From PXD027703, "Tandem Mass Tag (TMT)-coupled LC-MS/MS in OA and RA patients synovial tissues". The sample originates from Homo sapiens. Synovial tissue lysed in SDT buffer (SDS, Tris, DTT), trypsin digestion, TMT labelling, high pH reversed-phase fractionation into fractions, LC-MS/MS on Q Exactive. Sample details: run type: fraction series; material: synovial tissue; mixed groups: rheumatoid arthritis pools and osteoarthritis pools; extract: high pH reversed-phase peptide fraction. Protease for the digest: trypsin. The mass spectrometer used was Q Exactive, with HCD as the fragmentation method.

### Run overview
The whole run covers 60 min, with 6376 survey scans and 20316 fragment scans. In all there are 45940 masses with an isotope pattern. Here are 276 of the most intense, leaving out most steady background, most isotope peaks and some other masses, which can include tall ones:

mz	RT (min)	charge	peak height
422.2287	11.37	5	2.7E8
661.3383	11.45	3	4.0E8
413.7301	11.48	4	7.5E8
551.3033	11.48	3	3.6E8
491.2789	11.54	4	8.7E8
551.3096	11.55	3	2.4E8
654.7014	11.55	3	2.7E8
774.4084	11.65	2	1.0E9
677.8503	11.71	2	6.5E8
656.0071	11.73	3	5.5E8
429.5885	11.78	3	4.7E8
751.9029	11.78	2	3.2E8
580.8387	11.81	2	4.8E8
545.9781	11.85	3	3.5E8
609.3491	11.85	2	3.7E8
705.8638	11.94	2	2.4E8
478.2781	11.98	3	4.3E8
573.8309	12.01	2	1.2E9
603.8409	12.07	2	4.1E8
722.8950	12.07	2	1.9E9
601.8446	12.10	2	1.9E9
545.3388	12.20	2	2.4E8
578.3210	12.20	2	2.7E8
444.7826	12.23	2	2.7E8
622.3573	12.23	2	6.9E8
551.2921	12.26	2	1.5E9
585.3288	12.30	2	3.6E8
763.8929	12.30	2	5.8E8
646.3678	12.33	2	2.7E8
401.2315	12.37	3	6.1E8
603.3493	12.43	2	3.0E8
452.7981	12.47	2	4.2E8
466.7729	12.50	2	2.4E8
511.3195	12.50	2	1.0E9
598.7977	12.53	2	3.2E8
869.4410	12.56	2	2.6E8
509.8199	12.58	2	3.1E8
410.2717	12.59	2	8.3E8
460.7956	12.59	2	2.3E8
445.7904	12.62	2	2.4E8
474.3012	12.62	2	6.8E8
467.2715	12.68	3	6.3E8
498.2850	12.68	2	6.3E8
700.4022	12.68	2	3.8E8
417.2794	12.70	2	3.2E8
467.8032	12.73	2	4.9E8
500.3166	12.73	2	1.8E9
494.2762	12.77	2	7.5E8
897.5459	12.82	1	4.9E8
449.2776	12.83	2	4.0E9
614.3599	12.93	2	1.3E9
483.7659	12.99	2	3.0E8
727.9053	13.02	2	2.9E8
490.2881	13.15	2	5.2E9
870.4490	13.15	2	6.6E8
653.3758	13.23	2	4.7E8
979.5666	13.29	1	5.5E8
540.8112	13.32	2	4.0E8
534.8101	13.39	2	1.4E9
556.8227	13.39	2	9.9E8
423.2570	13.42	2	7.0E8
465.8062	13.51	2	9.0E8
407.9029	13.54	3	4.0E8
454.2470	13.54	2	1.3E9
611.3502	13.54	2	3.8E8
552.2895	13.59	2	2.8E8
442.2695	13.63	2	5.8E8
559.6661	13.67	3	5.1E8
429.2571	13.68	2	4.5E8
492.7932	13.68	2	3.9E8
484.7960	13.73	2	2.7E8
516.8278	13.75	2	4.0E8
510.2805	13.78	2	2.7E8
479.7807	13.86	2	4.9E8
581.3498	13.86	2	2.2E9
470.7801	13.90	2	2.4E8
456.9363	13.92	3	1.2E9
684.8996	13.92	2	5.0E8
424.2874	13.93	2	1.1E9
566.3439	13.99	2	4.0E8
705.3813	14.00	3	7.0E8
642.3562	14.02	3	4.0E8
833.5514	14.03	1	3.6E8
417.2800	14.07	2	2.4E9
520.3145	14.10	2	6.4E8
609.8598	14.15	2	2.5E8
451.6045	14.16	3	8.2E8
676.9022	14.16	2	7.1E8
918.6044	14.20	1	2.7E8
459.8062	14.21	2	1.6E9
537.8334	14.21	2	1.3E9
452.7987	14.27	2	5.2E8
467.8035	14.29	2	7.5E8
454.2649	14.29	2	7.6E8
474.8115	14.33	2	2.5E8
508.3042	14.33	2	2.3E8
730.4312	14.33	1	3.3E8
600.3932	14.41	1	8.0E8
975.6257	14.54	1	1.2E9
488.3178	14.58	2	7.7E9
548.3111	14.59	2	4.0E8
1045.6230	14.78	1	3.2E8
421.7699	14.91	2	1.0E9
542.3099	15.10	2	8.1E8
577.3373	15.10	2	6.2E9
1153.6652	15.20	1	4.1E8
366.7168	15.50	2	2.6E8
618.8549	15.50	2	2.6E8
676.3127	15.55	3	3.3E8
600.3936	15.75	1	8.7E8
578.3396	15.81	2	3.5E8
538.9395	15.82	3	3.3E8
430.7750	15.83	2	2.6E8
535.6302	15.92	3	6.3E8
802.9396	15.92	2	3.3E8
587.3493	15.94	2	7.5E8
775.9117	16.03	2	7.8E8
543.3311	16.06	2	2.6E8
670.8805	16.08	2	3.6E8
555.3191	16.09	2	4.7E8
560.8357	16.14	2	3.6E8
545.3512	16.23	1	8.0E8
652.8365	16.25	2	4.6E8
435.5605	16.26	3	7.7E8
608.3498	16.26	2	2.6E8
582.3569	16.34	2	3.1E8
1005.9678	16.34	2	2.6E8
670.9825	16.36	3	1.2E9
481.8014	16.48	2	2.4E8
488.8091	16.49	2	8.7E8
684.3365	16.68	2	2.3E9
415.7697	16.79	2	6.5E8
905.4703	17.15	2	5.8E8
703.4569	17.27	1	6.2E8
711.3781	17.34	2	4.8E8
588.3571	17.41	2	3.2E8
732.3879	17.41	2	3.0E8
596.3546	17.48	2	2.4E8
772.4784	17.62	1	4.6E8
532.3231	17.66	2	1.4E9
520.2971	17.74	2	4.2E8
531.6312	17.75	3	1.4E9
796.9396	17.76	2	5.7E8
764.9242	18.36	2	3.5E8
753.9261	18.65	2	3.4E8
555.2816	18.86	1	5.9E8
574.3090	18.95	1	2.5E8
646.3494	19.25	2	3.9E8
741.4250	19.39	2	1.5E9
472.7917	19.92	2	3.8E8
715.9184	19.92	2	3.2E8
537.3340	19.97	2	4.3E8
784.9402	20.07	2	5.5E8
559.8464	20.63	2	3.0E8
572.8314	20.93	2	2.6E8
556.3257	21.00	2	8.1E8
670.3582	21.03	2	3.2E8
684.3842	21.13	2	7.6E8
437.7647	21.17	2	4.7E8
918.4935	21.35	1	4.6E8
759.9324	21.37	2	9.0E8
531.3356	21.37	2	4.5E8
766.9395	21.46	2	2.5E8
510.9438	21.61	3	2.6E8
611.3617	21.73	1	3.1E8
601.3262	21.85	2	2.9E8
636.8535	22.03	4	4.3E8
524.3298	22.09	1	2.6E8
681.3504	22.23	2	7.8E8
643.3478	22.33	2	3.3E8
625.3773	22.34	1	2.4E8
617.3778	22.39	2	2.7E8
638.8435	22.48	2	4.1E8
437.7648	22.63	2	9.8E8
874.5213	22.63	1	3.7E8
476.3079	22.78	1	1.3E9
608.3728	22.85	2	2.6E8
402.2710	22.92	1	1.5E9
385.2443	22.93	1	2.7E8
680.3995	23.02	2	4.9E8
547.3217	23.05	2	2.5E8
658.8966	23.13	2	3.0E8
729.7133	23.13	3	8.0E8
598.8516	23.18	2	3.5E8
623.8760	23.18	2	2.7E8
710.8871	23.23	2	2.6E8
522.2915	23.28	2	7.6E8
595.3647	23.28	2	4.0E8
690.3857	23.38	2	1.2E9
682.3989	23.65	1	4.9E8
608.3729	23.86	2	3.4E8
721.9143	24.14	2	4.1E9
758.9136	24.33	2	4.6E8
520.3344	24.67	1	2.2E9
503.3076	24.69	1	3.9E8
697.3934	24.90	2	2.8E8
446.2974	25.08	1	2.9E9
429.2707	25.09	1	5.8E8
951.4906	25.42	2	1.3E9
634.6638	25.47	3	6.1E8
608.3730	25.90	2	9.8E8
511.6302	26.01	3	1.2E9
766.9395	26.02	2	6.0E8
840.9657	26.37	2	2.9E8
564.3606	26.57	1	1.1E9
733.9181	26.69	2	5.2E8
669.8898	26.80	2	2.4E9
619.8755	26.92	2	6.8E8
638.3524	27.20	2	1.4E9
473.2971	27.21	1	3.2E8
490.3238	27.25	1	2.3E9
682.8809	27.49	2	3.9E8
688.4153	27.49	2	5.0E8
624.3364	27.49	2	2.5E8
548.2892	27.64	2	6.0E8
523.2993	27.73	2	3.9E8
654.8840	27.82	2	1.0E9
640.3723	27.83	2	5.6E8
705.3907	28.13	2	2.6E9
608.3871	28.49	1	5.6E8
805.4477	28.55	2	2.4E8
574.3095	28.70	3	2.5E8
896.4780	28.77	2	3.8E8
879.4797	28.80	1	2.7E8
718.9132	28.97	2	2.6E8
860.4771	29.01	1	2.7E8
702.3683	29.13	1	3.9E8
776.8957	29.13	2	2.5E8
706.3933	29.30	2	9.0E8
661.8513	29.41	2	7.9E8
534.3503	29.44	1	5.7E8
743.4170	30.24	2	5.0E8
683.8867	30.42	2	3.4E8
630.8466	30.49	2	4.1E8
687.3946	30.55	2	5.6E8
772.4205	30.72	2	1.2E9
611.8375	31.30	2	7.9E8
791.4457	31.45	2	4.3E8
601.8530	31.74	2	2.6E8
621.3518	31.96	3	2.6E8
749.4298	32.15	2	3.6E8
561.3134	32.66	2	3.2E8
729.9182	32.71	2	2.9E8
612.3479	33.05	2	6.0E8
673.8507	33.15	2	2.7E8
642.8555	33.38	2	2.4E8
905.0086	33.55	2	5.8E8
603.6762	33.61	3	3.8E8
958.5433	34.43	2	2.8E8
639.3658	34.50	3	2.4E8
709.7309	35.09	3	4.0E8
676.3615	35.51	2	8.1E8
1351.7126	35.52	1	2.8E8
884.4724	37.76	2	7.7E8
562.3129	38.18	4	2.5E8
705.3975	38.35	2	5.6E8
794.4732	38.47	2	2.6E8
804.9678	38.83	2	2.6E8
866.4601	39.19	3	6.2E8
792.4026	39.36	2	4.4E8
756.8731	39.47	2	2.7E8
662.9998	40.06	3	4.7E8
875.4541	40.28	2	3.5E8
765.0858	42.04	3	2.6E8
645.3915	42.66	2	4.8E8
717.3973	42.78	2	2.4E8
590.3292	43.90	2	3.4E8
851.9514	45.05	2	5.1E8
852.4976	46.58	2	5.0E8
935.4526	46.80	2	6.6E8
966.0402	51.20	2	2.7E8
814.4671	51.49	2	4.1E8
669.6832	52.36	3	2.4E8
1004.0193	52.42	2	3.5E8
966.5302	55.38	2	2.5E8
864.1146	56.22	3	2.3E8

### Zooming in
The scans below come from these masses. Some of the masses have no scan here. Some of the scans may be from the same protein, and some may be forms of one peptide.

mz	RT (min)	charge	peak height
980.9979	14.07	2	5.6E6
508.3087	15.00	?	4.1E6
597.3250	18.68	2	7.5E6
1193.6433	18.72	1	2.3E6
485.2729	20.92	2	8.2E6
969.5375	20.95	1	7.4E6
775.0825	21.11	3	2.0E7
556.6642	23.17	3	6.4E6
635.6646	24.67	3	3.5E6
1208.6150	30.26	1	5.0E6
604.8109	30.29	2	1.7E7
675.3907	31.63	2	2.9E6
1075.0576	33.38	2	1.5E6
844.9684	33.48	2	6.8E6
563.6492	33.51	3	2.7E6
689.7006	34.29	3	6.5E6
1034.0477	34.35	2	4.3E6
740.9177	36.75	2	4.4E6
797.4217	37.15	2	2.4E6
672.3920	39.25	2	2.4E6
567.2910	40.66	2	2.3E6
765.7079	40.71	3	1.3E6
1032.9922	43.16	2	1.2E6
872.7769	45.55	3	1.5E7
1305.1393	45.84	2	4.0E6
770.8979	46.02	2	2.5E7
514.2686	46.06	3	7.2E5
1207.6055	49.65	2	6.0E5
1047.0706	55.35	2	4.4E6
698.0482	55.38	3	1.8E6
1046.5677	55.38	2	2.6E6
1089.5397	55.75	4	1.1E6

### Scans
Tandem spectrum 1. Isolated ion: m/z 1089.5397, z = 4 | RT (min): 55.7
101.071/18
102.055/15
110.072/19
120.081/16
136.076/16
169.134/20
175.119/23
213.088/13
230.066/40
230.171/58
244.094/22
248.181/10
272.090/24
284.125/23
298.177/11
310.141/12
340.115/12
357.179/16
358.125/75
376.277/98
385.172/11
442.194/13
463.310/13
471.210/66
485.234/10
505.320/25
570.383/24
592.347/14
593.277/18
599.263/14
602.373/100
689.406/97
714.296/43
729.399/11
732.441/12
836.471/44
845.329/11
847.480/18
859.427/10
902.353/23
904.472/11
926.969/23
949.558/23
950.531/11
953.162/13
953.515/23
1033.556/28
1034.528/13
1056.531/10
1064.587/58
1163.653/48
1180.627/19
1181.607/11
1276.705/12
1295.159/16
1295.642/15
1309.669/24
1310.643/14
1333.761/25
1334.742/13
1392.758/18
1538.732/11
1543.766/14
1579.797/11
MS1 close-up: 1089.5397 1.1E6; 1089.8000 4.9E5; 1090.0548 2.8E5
Leading candidate: no reliable match

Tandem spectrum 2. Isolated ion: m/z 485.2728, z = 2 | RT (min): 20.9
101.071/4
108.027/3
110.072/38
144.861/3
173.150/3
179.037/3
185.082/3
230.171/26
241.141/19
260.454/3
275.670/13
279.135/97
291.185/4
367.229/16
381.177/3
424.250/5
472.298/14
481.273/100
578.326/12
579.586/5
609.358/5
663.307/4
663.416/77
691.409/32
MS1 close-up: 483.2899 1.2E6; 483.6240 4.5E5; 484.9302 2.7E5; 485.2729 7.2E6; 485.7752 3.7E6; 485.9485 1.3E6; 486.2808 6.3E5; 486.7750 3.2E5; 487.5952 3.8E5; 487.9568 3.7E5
Leading candidate: (tmt)-HGGPLPY
Assignment confidence: probable
Alternatives: none in contention
Source protein: Amine oxidase [copper-containing] 3 (AOC3, Q16853) (or a close relative)
What each peak is: 279.14 (y2); 367.23 (b1); 424.25 (b2); 481.27 (b3); 578.33 (b4); 691.41 (b5); 663.42 (a5); 110.07 (immonium H); 230.17 (intact tag)

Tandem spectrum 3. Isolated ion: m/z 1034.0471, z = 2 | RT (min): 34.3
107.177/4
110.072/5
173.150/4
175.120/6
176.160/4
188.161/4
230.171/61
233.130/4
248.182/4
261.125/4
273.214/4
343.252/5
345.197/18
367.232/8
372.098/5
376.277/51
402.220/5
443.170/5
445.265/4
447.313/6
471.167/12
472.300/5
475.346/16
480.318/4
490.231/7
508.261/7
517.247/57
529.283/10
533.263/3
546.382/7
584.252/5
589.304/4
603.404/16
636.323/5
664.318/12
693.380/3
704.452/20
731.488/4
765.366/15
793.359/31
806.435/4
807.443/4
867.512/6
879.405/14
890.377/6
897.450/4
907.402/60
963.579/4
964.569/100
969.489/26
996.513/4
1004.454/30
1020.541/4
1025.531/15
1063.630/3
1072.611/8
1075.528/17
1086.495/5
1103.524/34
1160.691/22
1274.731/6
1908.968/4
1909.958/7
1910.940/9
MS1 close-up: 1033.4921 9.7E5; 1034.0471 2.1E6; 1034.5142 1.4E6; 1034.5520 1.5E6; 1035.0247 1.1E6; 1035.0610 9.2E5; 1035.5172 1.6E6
Leading candidate: (tmt)-DGDFENPVPYTGAVK(tmt)
Assignment confidence: secure
Alternatives: none in contention
Source protein: Endoplasmic reticulum resident protein 29 (ERP29, P30040)
What each peak is: 376.28 (y1); 475.35 (y2); 546.38 (y3); 603.40 (y4); 704.45 (y5); 867.51 (y6); 964.57 (y7); 1063.63 (y8); 1160.69 (y9); 1274.73 (y10); 345.20 (b1); 402.22 (b2); 517.25 (b3); 664.32 (b4); 793.36 (b5); 907.40 (b6); 1004.45 (b7); 1103.52 (b8); 890.38 (b6-NH3); 1086.50 (b8-NH3); 636.32 (a4); 765.37 (a5); 879.41 (a6); 1075.53 (a8); 1025.53 (precursor-NH3^2+); 233.13 (internal PY-CO); 261.13 (internal PY); 490.23 (internal PYTGA); 589.30 (internal PYTGAV); 230.17 (intact tag)

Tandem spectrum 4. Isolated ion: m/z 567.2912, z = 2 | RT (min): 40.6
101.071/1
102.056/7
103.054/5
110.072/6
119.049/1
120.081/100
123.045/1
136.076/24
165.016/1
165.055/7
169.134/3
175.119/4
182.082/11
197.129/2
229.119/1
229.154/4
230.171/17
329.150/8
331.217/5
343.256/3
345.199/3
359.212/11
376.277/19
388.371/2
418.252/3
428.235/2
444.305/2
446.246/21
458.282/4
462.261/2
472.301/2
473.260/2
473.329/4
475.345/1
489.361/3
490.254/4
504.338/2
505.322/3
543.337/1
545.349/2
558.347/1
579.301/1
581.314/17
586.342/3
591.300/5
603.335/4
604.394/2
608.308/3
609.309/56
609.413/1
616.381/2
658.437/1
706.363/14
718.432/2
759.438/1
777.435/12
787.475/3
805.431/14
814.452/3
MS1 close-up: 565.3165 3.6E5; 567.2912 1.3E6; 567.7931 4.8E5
Leading candidate: (tmt)-ESYPVFY
Assignment confidence: secure
Alternatives: none in contention
Source protein: Endoplasmic reticulum resident protein 29 (ERP29, P30040)
What each peak is: 182.08 (y1); 329.15 (y2); 359.21 (b1); 446.25 (b2); 609.31 (b3); 706.36 (b4); 805.43 (b5); 428.24 (b2-H2O); 591.30 (b3-H2O); 331.22 (a1); 418.25 (a2); 581.31 (a3); 777.44 (a5); 169.13 (internal PV-CO); 197.13 (internal PV); 102.06 (immonium E); 120.08 (immonium F); 136.08 (immonium Y); 230.17 (intact tag)

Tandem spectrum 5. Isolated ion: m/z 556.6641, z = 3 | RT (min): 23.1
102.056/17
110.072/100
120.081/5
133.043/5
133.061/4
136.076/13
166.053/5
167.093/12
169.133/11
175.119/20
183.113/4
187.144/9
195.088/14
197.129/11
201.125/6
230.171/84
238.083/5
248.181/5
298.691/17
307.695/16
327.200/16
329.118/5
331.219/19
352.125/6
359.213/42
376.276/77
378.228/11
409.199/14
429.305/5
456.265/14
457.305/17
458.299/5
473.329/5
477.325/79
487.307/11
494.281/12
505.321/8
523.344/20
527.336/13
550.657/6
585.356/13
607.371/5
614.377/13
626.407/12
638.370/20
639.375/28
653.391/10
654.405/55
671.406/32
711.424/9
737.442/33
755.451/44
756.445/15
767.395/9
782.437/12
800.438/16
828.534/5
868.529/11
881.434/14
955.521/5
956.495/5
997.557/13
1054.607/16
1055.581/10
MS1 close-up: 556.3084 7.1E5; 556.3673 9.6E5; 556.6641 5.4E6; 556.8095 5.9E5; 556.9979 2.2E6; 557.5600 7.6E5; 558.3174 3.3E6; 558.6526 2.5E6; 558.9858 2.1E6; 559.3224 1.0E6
Leading candidate: (tmt)-EPVVTLEGHTK(tmt)
Assignment confidence: secure
Alternatives: none in contention
Source protein: Coronin-1A (CORO1A, P31146)
What each peak is: 376.28 (y1); 477.33 (y2); 614.38 (y3); 307.70 (y3^2+); 671.41 (y4); 800.44 (y5); 359.21 (b1); 456.27 (b2); 654.41 (b4); 755.45 (b5); 868.53 (b6); 1054.61 (b8); 298.69 (y3-H2O^2+); 653.39 (y4-H2O); 327.20 (y4-H2O^2+); 782.44 (y5-H2O); 997.56 (y7-NH3); 737.44 (b5-H2O); 331.22 (a1); 527.34 (a3); 626.41 (a4); 550.66 (precursor-H2O^3+); 167.09 (internal GH-CO); 169.13 (internal PV-CO); 183.11 (internal VT-H2O); 195.09 (internal GH); 197.13 (internal PV); 201.13 (internal VT); 639.38 (internal PVVTLE); 102.06 (immonium E); 110.07 (immonium H); 230.17 (intact tag)

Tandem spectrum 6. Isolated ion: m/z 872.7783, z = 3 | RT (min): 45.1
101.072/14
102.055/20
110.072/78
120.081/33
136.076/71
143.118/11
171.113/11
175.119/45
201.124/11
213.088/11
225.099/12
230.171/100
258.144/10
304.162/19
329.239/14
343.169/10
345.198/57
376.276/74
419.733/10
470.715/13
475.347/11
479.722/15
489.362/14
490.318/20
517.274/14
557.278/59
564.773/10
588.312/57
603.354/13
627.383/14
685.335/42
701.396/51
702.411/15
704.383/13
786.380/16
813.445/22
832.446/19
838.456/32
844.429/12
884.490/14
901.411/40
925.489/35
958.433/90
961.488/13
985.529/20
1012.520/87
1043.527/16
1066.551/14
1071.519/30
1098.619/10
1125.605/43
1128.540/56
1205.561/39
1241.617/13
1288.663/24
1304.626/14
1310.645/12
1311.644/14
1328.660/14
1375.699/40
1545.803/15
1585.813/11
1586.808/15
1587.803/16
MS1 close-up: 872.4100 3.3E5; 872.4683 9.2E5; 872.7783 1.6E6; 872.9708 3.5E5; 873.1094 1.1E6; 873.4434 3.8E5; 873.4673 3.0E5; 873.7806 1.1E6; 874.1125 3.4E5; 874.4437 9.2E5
Leading candidate: (tmt)-DPDQTDGLGLSYLSSHIANVER
Assignment confidence: secure
Alternatives: none in contention
Source protein: Gelsolin (GSN, P06396)
What each peak is: 175.12 (y1); 304.16 (y2); 517.27 (y4); 588.31 (y5); 701.40 (y6); 838.46 (y7); 419.73 (y7^2+); 925.49 (y8); 1012.52 (y9); 1125.61 (y10); 1288.66 (y11); 1375.70 (y12); 1545.80 (y14); 345.20 (b1); 557.28 (b3); 685.34 (b4); 786.38 (b5); 901.41 (b6); 958.43 (b7); 1071.52 (b8); 1128.54 (b9); 1241.62 (b10); 1328.66 (b11); 1310.65 (b11-H2O); 1043.53 (a8); 143.12 (internal GL-CO); 171.11 (internal GL); 201.12 (internal LS); 213.09 (internal PD); 225.10 (internal SH); 258.14 (internal GLS); 101.07 (immonium Q); 102.06 (immonium E); 110.07 (immonium H); 136.08 (immonium Y); 230.17 (intact tag); 1311.64 (b11-H2O iso1)

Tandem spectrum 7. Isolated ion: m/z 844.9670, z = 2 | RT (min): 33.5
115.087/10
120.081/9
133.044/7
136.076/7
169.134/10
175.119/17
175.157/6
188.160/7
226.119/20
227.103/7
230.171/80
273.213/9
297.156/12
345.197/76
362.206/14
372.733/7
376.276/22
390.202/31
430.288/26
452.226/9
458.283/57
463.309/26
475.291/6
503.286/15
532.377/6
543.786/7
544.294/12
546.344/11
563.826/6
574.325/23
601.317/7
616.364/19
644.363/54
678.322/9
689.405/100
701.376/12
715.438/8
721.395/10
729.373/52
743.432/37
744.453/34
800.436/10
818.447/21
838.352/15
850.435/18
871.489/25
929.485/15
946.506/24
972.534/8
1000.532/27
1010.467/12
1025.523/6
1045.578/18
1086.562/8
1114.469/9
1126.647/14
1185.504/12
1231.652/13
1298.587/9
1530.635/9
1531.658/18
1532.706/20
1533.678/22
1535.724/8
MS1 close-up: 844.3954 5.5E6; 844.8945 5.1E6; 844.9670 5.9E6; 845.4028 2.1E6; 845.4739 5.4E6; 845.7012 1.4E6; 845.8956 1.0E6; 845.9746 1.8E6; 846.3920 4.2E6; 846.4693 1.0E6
Leading candidate: (tmt)-DIWVQEPESK(tmt)
Assignment confidence: secure
Alternatives: none in contention
Source protein: Amine oxidase [flavin-containing] A (MAOA, P21397)
What each peak is: 376.28 (y1); 463.31 (y2); 689.41 (y4); 818.45 (y5); 946.51 (y6); 1045.58 (y7); 1231.65 (y8); 345.20 (b1); 458.28 (b2); 644.36 (b3); 743.43 (b4); 871.49 (b5); 1000.53 (b6); 800.44 (y5-H2O); 929.49 (y6-NH3); 430.29 (a2); 616.36 (a3); 715.44 (a4); 972.53 (a6); 227.10 (internal EP); 230.17 (intact tag)

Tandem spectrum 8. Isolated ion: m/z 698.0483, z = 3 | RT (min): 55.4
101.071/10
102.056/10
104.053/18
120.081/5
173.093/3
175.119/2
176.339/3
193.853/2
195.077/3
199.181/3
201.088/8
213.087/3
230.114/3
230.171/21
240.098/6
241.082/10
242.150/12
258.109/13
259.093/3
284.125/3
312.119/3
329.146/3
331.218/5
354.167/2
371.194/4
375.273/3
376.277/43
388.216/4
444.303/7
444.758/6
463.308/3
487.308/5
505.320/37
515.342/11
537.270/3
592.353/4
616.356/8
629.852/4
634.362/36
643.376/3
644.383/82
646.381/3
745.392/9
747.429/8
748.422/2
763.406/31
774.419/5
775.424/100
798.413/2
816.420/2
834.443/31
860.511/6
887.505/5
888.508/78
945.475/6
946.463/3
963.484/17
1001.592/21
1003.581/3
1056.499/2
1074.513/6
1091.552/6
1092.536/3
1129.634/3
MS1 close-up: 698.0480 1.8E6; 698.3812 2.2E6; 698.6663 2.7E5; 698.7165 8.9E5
Leading candidate: (tmt)-TLAEMLLQEAEEEK(tmt)
Assignment confidence: secure
Alternatives: none in contention
Source protein: Olfactomedin-like protein 1 (OLFML1, Q6UWY5)
What each peak is: 376.28 (y1); 505.32 (y2); 634.36 (y3); 763.41 (y4); 834.44 (y5); 963.48 (y6); 1091.55 (y7); 331.22 (b1); 444.30 (b2); 515.34 (b3); 644.38 (b4); 775.42 (b5); 888.51 (b6); 1001.59 (b7); 487.31 (y2-H2O); 616.36 (y3-H2O); 745.39 (y4-H2O); 945.48 (y6-H2O); 946.46 (y6-NH3); 1074.51 (y7-NH3); 537.27 (y7-H2O^2+); 747.43 (a5); 860.51 (a6); 173.09 (internal AE-CO); 201.09 (internal AE); 230.11 (internal QE-CO); 240.10 (internal QE-H2O); 241.08 (internal EE-H2O); 242.15 (internal LQ); 258.11 (internal QE); 259.09 (internal EE); 329.15 (internal QEA); 371.19 (internal LQE); 101.07 (immonium Q); 102.06 (immonium E); 104.05 (immonium M); 230.17 (intact tag)

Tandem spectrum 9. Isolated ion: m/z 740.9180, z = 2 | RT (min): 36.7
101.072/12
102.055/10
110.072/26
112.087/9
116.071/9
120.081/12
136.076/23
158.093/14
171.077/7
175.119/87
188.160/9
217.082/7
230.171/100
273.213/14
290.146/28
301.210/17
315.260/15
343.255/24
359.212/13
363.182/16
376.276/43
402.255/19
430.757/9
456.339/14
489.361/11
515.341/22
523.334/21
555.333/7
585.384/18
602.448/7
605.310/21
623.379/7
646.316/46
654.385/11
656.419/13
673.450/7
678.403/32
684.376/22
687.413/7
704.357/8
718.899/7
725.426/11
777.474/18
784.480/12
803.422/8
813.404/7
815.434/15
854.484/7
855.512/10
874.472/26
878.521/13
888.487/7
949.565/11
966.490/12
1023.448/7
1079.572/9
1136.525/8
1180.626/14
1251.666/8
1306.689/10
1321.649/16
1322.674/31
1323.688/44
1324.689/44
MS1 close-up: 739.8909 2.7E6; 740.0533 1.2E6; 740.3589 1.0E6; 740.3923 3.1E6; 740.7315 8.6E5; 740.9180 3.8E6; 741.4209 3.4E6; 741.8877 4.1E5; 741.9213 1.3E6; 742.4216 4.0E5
Leading candidate: (tmt)-ATLYVTAIEDR
Assignment confidence: secure
Alternatives: none in contention
Source protein: Protein arginine N-methyltransferase 1 (PRMT1, Q99873)
What each peak is: 175.12 (y1); 290.15 (y2); 704.36 (y6); 803.42 (y7); 966.49 (y8); 1079.57 (y9); 1180.63 (y10); 301.21 (b1); 402.26 (b2); 515.34 (b3); 678.40 (b4); 777.47 (b5); 878.52 (b6); 949.57 (b7); 158.09 (y1-NH3); 273.21 (a1); 102.06 (immonium E); 112.09 (immonium R-NH3); 136.08 (immonium Y); 230.17 (intact tag)

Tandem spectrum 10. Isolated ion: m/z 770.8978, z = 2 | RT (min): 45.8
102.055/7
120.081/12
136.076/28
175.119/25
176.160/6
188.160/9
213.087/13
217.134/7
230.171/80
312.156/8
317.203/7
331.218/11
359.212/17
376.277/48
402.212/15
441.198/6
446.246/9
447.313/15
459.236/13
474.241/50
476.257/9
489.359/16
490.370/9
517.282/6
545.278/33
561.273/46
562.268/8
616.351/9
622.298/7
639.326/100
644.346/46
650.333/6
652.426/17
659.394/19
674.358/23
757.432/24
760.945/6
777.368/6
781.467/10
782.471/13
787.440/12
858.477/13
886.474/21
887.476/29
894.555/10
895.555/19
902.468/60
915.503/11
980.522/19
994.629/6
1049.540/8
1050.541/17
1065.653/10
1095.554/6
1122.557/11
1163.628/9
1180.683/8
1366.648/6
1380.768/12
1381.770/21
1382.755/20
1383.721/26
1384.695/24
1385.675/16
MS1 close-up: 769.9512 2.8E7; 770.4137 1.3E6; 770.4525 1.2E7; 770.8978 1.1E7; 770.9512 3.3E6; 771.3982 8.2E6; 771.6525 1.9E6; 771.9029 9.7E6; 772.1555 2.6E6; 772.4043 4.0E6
Leading candidate: (tmt)-SEDLLDYGPFR
Assignment confidence: secure
Alternatives: none in contention
Source protein: Dolichyl-diphosphooligosaccharide--protein glycosyltransferase subunit 1 (RPN1, P04843)
What each peak is: 175.12 (y1); 639.33 (y5); 980.52 (y8); 1095.55 (y9); 317.20 (b1); 446.25 (b2); 561.27 (b3); 674.36 (b4); 787.44 (b5); 902.47 (b6); 1122.56 (b8); 402.21 (y3-NH3); 459.24 (y4-NH3); 622.30 (y5-NH3); 102.06 (immonium E); 120.08 (immonium F); 136.08 (immonium Y); 230.17 (intact tag)

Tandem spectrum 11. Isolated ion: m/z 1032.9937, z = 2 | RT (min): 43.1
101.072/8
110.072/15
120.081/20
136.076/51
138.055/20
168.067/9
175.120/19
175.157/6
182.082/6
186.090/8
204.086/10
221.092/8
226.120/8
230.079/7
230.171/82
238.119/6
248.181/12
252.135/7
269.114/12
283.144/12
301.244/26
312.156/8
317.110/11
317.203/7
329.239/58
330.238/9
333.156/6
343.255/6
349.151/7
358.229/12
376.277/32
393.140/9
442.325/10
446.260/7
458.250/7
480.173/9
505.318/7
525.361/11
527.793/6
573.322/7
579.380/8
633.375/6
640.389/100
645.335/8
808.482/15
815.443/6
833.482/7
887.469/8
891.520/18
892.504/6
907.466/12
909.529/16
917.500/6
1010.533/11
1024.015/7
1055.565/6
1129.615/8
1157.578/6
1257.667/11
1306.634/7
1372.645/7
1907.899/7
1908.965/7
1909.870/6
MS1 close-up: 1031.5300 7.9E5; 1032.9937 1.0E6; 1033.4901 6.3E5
Leading candidate: (tmt)-VPVDPATYGQFYGGDSY
Assignment confidence: secure
Alternatives: none in contention
Source protein: Gelsolin (GSN, P06396)
What each peak is: 182.08 (y1); 269.11 (y2); 329.24 (b1); 525.36 (b3); 640.39 (b4); 808.48 (b6); 909.53 (b7); 1129.62 (b9); 1257.67 (b10); 480.17 (y5-H2O); 891.52 (b7-H2O); 301.24 (a1); 186.09 (internal GQ); 221.09 (internal YG); 230.08 (internal GGD); 312.16 (internal PVD); 317.11 (internal GGDS); 333.16 (internal GQF); 349.15 (internal YGQ); 393.14 (internal YGGD); 101.07 (immonium Q); 120.08 (immonium F); 136.08 (immonium Y); 230.17 (intact tag)

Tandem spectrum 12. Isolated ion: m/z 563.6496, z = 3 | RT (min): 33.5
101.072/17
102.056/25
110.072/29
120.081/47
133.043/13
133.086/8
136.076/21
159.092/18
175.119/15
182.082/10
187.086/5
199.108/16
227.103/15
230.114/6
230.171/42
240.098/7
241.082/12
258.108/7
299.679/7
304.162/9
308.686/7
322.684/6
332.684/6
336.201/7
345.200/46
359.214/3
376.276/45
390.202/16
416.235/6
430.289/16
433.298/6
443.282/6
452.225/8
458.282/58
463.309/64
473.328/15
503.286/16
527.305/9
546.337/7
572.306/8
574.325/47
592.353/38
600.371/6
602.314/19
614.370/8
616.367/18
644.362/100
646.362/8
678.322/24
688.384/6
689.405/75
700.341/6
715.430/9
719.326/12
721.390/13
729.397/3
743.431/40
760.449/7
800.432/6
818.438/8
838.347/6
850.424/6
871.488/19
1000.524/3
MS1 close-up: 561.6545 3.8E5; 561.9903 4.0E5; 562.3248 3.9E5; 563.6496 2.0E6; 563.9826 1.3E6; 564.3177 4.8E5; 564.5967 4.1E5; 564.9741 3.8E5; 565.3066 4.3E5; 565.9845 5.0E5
The same neutral mass as scan 7, in a different charge state and at about the same time. The peaks in common include that scan's b2, b3, b4, b5, b6, y1, y2 and y4.
Leading candidate: (tmt)-DIWVQEPESK(tmt)
Assignment confidence: secure
Alternatives: none in contention
Source protein: Amine oxidase [flavin-containing] A (MAOA, P21397)
What each peak is: 376.28 (y1); 463.31 (y2); 592.35 (y3); 689.41 (y4); 345.20 (b1); 458.28 (b2); 644.36 (b3); 743.43 (b4); 871.49 (b5); 1000.52 (b6); 336.20 (y4-H2O^2+); 800.43 (y5-H2O); 430.29 (a2); 616.37 (a3); 199.11 (internal EP-CO); 227.10 (internal EP); 230.11 (internal QE-CO); 240.10 (internal QE-H2O); 258.11 (internal QE); 101.07 (immonium Q); 102.06 (immonium E); 159.09 (immonium W); 230.17 (intact tag)

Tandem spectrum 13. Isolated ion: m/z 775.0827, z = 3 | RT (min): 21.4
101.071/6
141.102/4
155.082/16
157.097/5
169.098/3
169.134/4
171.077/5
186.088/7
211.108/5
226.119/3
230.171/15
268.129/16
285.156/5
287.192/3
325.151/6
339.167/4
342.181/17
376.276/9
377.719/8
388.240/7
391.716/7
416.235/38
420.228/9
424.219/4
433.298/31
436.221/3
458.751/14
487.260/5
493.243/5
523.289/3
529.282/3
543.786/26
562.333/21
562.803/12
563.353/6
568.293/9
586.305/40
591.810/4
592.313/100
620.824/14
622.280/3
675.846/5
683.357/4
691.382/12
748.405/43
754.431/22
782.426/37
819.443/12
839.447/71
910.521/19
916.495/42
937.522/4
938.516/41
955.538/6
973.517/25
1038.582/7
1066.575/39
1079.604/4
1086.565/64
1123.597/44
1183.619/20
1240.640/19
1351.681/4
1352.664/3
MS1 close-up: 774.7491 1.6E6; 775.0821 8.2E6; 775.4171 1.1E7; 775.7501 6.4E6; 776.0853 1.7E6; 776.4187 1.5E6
Leading candidate: no confident match

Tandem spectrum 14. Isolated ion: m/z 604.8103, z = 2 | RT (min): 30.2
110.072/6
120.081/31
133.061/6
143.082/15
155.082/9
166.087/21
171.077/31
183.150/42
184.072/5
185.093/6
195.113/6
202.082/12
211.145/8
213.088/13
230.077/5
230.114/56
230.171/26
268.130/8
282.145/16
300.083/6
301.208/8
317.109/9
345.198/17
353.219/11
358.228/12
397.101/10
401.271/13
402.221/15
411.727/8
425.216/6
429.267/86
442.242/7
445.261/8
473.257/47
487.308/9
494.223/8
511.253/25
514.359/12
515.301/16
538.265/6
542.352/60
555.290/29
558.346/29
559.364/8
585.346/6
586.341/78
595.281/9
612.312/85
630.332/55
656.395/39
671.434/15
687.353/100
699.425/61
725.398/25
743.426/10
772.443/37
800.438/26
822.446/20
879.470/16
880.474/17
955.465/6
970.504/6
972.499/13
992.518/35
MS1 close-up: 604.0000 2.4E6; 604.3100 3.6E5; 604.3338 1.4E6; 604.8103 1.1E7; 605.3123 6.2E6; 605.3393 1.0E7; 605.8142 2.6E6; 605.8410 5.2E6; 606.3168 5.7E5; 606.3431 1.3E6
Leading candidate: (tmt)-AGALNSNDAF
Assignment confidence: secure
Alternatives: none in contention
Source protein: Gelsolin (GSN, P06396)
What each peak is: 166.09 (y1); 301.21 (b1); 358.23 (b2); 429.27 (b3); 542.35 (b4); 656.40 (b5); 743.43 (b6); 972.50 (b8); 955.47 (b8-NH3); 401.27 (a3); 514.36 (a4); 317.11 (internal SND); 120.08 (immonium F); 230.17 (intact tag)

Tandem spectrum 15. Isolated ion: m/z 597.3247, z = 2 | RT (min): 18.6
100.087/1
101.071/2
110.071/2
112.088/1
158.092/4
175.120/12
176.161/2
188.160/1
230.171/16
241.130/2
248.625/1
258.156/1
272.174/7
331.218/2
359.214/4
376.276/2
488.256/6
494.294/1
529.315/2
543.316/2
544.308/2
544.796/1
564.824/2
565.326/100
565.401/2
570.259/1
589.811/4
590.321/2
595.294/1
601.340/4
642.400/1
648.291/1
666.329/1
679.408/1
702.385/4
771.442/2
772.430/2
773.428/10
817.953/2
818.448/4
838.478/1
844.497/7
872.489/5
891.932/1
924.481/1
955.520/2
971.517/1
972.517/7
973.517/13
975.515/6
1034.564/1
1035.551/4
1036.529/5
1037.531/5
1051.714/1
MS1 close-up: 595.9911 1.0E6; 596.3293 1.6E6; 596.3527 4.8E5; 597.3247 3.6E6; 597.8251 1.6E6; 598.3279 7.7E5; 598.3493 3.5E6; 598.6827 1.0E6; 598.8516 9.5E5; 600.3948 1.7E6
Leading candidate: (tmt)-EELTAVM(ox)R
Assignment confidence: secure
Alternatives: none in contention
Source protein: Amine oxidase [copper-containing] 3 (AOC3, Q16853) (or a close relative)
What each peak is: 175.12 (y1); 359.21 (b1); 488.26 (b2); 601.34 (b3); 702.39 (b4); 773.43 (b5); 872.49 (b6); 158.09 (y1-NH3); 258.16 (y2-CH4SO); 771.44 (y7-CH4SO); 331.22 (a1); 844.50 (a6); 565.33 (precursor-CH4SO^2+); 112.09 (immonium R-NH3); 230.17 (intact tag)

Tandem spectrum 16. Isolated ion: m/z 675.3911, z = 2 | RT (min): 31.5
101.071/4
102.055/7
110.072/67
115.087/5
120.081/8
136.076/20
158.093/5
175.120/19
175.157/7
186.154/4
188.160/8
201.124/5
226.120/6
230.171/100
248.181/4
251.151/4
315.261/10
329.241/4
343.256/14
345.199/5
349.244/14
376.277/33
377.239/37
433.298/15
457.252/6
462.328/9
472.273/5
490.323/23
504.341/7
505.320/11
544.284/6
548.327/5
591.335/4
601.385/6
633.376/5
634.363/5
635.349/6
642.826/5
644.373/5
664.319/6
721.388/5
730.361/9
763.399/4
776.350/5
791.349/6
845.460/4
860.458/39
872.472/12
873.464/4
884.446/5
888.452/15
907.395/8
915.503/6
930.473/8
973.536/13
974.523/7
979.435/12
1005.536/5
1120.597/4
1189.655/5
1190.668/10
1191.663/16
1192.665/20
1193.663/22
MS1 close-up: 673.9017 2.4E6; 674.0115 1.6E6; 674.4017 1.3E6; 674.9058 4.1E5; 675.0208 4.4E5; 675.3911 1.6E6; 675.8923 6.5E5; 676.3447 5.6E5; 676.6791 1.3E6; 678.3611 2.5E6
Leading candidate: (tmt)-FLPEEEK(tmt)
Assignment confidence: secure
Alternatives: none in contention
Source protein: KIF-binding protein (KIFBP, Q96EK5)
What each peak is: 376.28 (y1); 505.32 (y2); 634.36 (y3); 763.40 (y4); 860.46 (y5); 973.54 (y6); 377.24 (b1); 490.32 (b2); 845.46 (b5); 349.24 (a1); 462.33 (a2); 102.06 (immonium E); 120.08 (immonium F); 230.17 (intact tag)

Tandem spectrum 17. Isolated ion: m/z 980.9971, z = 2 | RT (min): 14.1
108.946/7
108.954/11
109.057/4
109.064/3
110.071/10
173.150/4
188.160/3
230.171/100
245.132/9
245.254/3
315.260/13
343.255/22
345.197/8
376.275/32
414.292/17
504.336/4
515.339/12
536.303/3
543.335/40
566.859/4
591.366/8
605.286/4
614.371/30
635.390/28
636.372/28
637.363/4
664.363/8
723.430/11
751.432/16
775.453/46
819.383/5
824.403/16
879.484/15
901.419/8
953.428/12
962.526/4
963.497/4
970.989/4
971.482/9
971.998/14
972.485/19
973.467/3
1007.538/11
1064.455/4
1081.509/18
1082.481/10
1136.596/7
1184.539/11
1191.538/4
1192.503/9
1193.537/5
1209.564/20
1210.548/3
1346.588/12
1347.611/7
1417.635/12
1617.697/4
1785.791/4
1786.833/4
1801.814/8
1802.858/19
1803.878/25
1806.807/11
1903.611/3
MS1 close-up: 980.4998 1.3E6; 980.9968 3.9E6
Leading candidate: (tmt)-LAEAHQQEC(cam)C(cam)QK(tmt) isolated at M+1
Assignment confidence: secure
Alternatives: none in contention
Source protein: Sorting nexin-5 (SNX5, Q9Y5X3)
What each peak is: 376.28 (y1); 504.34 (y2); 664.36 (y3); 824.40 (y4); 953.43 (y5); 1081.51 (y6); 1209.56 (y7); 605.29 (y7^2+); 1346.59 (y8); 1417.64 (y9); 343.26 (b1); 414.29 (b2); 543.34 (b3); 614.37 (b4); 751.43 (b5); 879.48 (b6); 1007.54 (b7); 1136.60 (b8); 1064.46 (y6-NH3); 1191.54 (y7-H2O); 315.26 (a1); 515.34 (a3); 971.48 (precursor-H2O^2+); 972.00 (precursor-NH3^2+); 110.07 (immonium H); 230.17 (intact tag)

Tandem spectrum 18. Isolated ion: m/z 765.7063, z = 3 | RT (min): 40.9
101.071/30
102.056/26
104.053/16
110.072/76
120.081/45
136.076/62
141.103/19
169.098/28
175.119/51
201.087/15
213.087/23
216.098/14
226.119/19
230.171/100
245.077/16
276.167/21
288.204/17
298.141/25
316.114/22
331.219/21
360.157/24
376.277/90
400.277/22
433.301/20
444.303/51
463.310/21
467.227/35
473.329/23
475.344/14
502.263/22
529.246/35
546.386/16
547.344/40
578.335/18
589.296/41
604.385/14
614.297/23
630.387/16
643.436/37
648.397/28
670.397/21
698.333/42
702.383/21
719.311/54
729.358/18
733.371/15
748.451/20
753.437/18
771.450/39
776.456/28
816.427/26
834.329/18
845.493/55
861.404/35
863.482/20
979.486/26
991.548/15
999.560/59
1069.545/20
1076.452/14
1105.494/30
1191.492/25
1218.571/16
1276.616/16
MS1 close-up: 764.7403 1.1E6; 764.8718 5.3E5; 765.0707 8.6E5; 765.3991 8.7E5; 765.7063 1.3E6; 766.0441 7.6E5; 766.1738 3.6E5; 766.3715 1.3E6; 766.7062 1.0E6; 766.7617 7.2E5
Leading candidate: (tmt)-LGFTQSQIDEIDHDYER
Assignment confidence: secure
Alternatives: none in contention
Source protein: Receptor-interacting serine/threonine-protein kinase 1 (RIPK1, Q13546)
What each peak is: 175.12 (y1); 467.23 (y3); 719.31 (y5); 360.16 (y5^2+); 834.33 (y6); 1076.45 (y8); 1191.49 (y9); 400.28 (b2); 547.34 (b3); 648.40 (b4); 776.46 (b5); 863.48 (b6); 991.55 (b7); 630.39 (b4-H2O); 748.45 (a5); 101.07 (immonium Q); 102.06 (immonium E); 110.07 (immonium H); 120.08 (immonium F); 136.08 (immonium Y); 230.17 (intact tag)

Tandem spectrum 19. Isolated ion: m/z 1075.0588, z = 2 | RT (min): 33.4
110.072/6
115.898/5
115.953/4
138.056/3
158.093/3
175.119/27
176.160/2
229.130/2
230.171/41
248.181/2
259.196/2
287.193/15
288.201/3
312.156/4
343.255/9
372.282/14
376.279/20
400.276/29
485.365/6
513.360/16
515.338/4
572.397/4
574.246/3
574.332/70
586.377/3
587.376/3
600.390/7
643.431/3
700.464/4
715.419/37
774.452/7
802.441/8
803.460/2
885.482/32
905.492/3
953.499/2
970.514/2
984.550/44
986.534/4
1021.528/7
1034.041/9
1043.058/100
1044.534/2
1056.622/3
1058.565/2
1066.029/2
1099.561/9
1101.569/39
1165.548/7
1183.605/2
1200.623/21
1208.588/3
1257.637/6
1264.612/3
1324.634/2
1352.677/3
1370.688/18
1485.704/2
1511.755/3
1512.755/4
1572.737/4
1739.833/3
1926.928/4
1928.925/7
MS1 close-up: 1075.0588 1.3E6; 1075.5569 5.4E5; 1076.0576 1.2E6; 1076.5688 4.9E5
Leading candidate: (tmt)-GLLSDSM(ox)TDVPVDTGVAAR
Assignment confidence: secure
Alternatives: none in contention
Source protein: Tumor protein D54 (TPD52L2, O43399)
What each peak is: 175.12 (y1); 574.33 (y6); 885.48 (y9); 984.55 (y10); 1200.62 (y12); 287.19 (b1); 400.28 (b2); 513.36 (b3); 600.39 (b4); 715.42 (b5); 158.09 (y1-NH3); 229.13 (y2-NH3); 1183.61 (y12-NH3); 1370.69 (y14-CH4SO); 986.53 (b8-CH4SO); 1101.57 (b9-CH4SO); 259.20 (a1); 372.28 (a2); 485.37 (a3); 572.40 (a4); 1043.06 (precursor-CH4SO^2+); 312.16 (internal DVP); 230.17 (intact tag)

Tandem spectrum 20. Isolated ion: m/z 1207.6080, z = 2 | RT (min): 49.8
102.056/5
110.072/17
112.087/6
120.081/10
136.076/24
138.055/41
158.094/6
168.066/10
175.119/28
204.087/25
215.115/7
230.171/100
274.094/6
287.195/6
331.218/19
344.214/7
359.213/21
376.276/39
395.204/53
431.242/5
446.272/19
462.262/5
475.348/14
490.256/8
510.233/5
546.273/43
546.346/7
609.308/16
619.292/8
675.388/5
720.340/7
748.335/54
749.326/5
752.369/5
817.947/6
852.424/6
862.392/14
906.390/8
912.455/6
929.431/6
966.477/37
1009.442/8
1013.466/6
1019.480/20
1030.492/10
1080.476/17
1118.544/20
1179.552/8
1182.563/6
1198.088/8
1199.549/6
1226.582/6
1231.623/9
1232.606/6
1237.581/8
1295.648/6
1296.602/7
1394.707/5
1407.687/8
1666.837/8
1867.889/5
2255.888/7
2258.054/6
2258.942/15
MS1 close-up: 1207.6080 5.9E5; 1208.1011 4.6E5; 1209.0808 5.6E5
Leading candidate: (tmt)-GGSDSDASLVITDLTLEDYGR isolated at M+1
Assignment confidence: secure
Alternatives: none in contention
Source protein: Hyaluronan and proteoglycan link protein 1 (HAPLN1, P10915)
What each peak is: 175.12 (y1); 395.20 (y3); 510.23 (y4); 752.37 (y6); 966.48 (y8); 1182.56 (y10); 1295.65 (y11); 1394.71 (y12); 287.20 (b1); 344.21 (b2); 431.24 (b3); 546.27 (b4); 748.34 (b6); 906.39 (b8); 1019.48 (b9); 1118.54 (b10); 1231.62 (b11); 158.09 (y1-NH3); 215.12 (y2-NH3); 720.34 (a6); 1198.09 (precursor-H2O^2+); 102.06 (immonium E); 112.09 (immonium R-NH3); 136.08 (immonium Y); 230.17 (intact tag)

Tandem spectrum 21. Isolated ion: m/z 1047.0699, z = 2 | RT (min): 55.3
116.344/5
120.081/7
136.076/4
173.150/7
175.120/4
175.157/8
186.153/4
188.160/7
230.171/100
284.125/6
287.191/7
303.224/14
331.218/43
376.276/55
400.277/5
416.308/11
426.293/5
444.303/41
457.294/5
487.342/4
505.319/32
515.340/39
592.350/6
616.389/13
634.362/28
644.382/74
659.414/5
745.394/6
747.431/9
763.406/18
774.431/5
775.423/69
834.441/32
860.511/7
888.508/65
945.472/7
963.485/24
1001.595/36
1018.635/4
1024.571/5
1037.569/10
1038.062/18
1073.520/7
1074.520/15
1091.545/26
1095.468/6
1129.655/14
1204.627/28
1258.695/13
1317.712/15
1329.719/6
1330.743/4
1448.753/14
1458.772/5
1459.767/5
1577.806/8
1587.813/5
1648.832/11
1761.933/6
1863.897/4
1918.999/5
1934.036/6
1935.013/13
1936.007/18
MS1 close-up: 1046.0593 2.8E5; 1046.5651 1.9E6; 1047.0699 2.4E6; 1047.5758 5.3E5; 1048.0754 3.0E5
Leading candidate: (tmt)-TLAEMLLQEAEEEK(tmt) isolated at M+1
Assignment confidence: secure
Alternatives: none in contention
Source protein: Olfactomedin-like protein 1 (OLFML1, Q6UWY5)
What each peak is: 376.28 (y1); 505.32 (y2); 634.36 (y3); 763.41 (y4); 834.44 (y5); 963.49 (y6); 1091.55 (y7); 1204.63 (y8); 1317.71 (y9); 1448.75 (y10); 1577.81 (y11); 1648.83 (y12); 1761.93 (y13); 331.22 (b1); 444.30 (b2); 515.34 (b3); 644.38 (b4); 775.42 (b5); 888.51 (b6); 1001.60 (b7); 1129.66 (b8); 1258.70 (b9); 1329.72 (b10); 1458.77 (b11); 1587.81 (b12); 745.39 (y4-H2O); 945.47 (y6-H2O); 1074.52 (y7-NH3); 426.29 (b2-H2O); 303.22 (a1); 416.31 (a2); 487.34 (a3); 616.39 (a4); 747.43 (a5); 860.51 (a6); 1037.57 (precursor-H2O^2+); 1038.06 (precursor-NH3^2+); 230.17 (intact tag); 1459.77 (b11 iso1)

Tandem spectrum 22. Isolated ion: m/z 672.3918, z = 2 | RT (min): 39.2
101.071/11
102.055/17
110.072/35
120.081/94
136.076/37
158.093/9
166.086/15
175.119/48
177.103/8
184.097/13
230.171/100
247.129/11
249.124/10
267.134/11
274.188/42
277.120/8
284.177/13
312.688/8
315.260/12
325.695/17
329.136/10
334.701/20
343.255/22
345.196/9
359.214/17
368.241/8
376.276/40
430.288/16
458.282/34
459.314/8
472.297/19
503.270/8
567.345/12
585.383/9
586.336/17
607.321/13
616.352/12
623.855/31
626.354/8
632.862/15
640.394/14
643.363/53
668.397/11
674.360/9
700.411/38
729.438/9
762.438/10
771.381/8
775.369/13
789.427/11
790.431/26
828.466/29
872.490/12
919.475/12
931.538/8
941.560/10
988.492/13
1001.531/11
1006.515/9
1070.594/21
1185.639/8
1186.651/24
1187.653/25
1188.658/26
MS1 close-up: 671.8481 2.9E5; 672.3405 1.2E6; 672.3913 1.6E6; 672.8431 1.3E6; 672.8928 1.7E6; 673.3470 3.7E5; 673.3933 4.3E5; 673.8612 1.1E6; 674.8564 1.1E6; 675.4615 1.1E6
Leading candidate: (tmt)-LELDQLEVR
Assignment confidence: secure
Alternatives: none in contention
Source protein: FYVE and coiled-coil domain-containing protein 1 (FYCO1, Q9BQS8)
What each peak is: 175.12 (y1); 274.19 (y2); 872.49 (y7); 1001.53 (y8); 343.26 (b1); 472.30 (b2); 585.38 (b3); 700.41 (b4); 828.47 (b5); 941.56 (b6); 1070.59 (b7); 158.09 (y1-NH3); 315.26 (a1); 101.07 (immonium Q); 102.06 (immonium E); 230.17 (intact tag)

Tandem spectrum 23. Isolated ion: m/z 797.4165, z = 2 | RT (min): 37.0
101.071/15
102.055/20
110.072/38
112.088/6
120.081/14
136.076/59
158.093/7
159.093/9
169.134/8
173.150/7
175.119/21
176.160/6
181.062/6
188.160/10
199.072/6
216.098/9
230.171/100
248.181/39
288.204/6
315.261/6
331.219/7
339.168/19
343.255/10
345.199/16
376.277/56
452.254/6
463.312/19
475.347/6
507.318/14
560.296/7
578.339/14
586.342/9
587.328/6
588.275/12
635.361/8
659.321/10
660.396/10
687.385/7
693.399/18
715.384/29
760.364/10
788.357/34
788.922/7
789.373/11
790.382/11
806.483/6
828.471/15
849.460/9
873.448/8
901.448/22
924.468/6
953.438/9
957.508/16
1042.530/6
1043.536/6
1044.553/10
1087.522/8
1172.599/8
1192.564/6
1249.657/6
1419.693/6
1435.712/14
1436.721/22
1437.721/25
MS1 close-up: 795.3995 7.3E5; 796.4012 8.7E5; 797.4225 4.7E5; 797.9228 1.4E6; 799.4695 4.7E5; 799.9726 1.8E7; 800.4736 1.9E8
Leading candidate: (tmt)-DNEAEIWMK(tmt)
Assignment confidence: probable
Alternatives: none in contention
Source protein: Protein O-mannosyl-transferase TMTC3 (TMTC3, Q6ZXV5)
What each peak is: 376.28 (y1); 507.32 (y2); 693.40 (y3); 806.48 (y4); 1249.66 (y8); 345.20 (b1); 588.28 (b3); 659.32 (b4); 788.36 (b5); 901.45 (b6); 1087.52 (b7); 560.30 (a3); 760.36 (a5); 873.45 (a6); 102.06 (immonium E); 159.09 (immonium W); 230.17 (intact tag)

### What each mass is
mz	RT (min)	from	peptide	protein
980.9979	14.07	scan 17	(tmt)-LAEAHQQEC(cam)C(cam)QK(tmt) isolated at M+1	SNX5
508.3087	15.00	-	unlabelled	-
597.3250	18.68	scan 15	(tmt)-EELTAVM(ox)R	AOC3 (or a close relative)
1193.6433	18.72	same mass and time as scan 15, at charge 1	(tmt)-EELTAVM(ox)R	AOC3 (or a close relative)
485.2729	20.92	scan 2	(tmt)-HGGPLPY	AOC3 (or a close relative)
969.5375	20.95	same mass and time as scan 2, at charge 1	(tmt)-HGGPLPY	AOC3 (or a close relative)
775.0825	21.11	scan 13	unlabelled	-
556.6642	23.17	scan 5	(tmt)-EPVVTLEGHTK(tmt)	CORO1A
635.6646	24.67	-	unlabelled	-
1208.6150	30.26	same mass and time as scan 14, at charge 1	(tmt)-AGALNSNDAF	GSN
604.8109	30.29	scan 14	(tmt)-AGALNSNDAF	GSN
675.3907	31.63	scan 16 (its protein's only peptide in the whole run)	(tmt)-FLPEEEK(tmt)	KIFBP (rests on one peptide)
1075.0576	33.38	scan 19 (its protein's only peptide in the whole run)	(tmt)-GLLSDSM(ox)TDVPVDTGVAAR	TPD52L2 (rests on one peptide)
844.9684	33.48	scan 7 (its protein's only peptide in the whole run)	(tmt)-DIWVQEPESK(tmt)	MAOA (rests on one peptide)
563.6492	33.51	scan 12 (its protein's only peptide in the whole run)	(tmt)-DIWVQEPESK(tmt)	MAOA (rests on one peptide)
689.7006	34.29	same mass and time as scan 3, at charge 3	(tmt)-DGDFENPVPYTGAVK(tmt)	ERP29
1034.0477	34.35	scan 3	(tmt)-DGDFENPVPYTGAVK(tmt)	ERP29
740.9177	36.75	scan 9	(tmt)-ATLYVTAIEDR	PRMT1
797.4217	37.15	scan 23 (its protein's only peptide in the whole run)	(tmt)-DNEAEIWMK(tmt)	TMTC3 (rests on one peptide)
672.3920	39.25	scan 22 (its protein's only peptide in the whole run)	(tmt)-LELDQLEVR	FYCO1 (rests on one peptide)
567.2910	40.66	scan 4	(tmt)-ESYPVFY	ERP29
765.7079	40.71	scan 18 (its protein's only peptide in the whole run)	(tmt)-LGFTQSQIDEIDHDYER	RIPK1 (rests on one peptide)
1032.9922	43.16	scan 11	(tmt)-VPVDPATYGQFYGGDSY	GSN
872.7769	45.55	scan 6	(tmt)-DPDQTDGLGLSYLSSHIANVER	GSN
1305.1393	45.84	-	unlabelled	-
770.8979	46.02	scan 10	(tmt)-SEDLLDYGPFR	RPN1
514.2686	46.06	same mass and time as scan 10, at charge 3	(tmt)-SEDLLDYGPFR	RPN1
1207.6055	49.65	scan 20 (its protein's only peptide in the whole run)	(tmt)-GGSDSDASLVITDLTLEDYGR isolated at M+1	HAPLN1 (rests on one peptide)
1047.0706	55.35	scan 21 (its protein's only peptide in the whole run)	(tmt)-TLAEMLLQEAEEEK(tmt) isolated at M+1	OLFML1 (rests on one peptide)
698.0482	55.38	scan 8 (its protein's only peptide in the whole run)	(tmt)-TLAEMLLQEAEEEK(tmt)	OLFML1 (rests on one peptide)
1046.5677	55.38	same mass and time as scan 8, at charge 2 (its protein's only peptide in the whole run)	(tmt)-TLAEMLLQEAEEEK(tmt)	OLFML1 (rests on one peptide)
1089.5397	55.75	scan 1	unlabelled	-

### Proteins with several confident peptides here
- Scans 2 and 15: 2 peptides of Amine oxidase [copper-containing] 3 (AOC3, Q16853). These scans cover residues 66-73 and 160-166 of its 763 residues. Each could also come from a close relative.
- Scans 3 and 4: 2 peptides of Endoplasmic reticulum resident protein 29 (ERP29, P30040). These scans cover residues 113-119 and 123-137 of its 261 residues.
- Scans 6, 11 and 14: 3 peptides of Gelsolin (GSN, P06396). These scans cover residues 398-419, 458-474 and 585-594 of its 782 residues.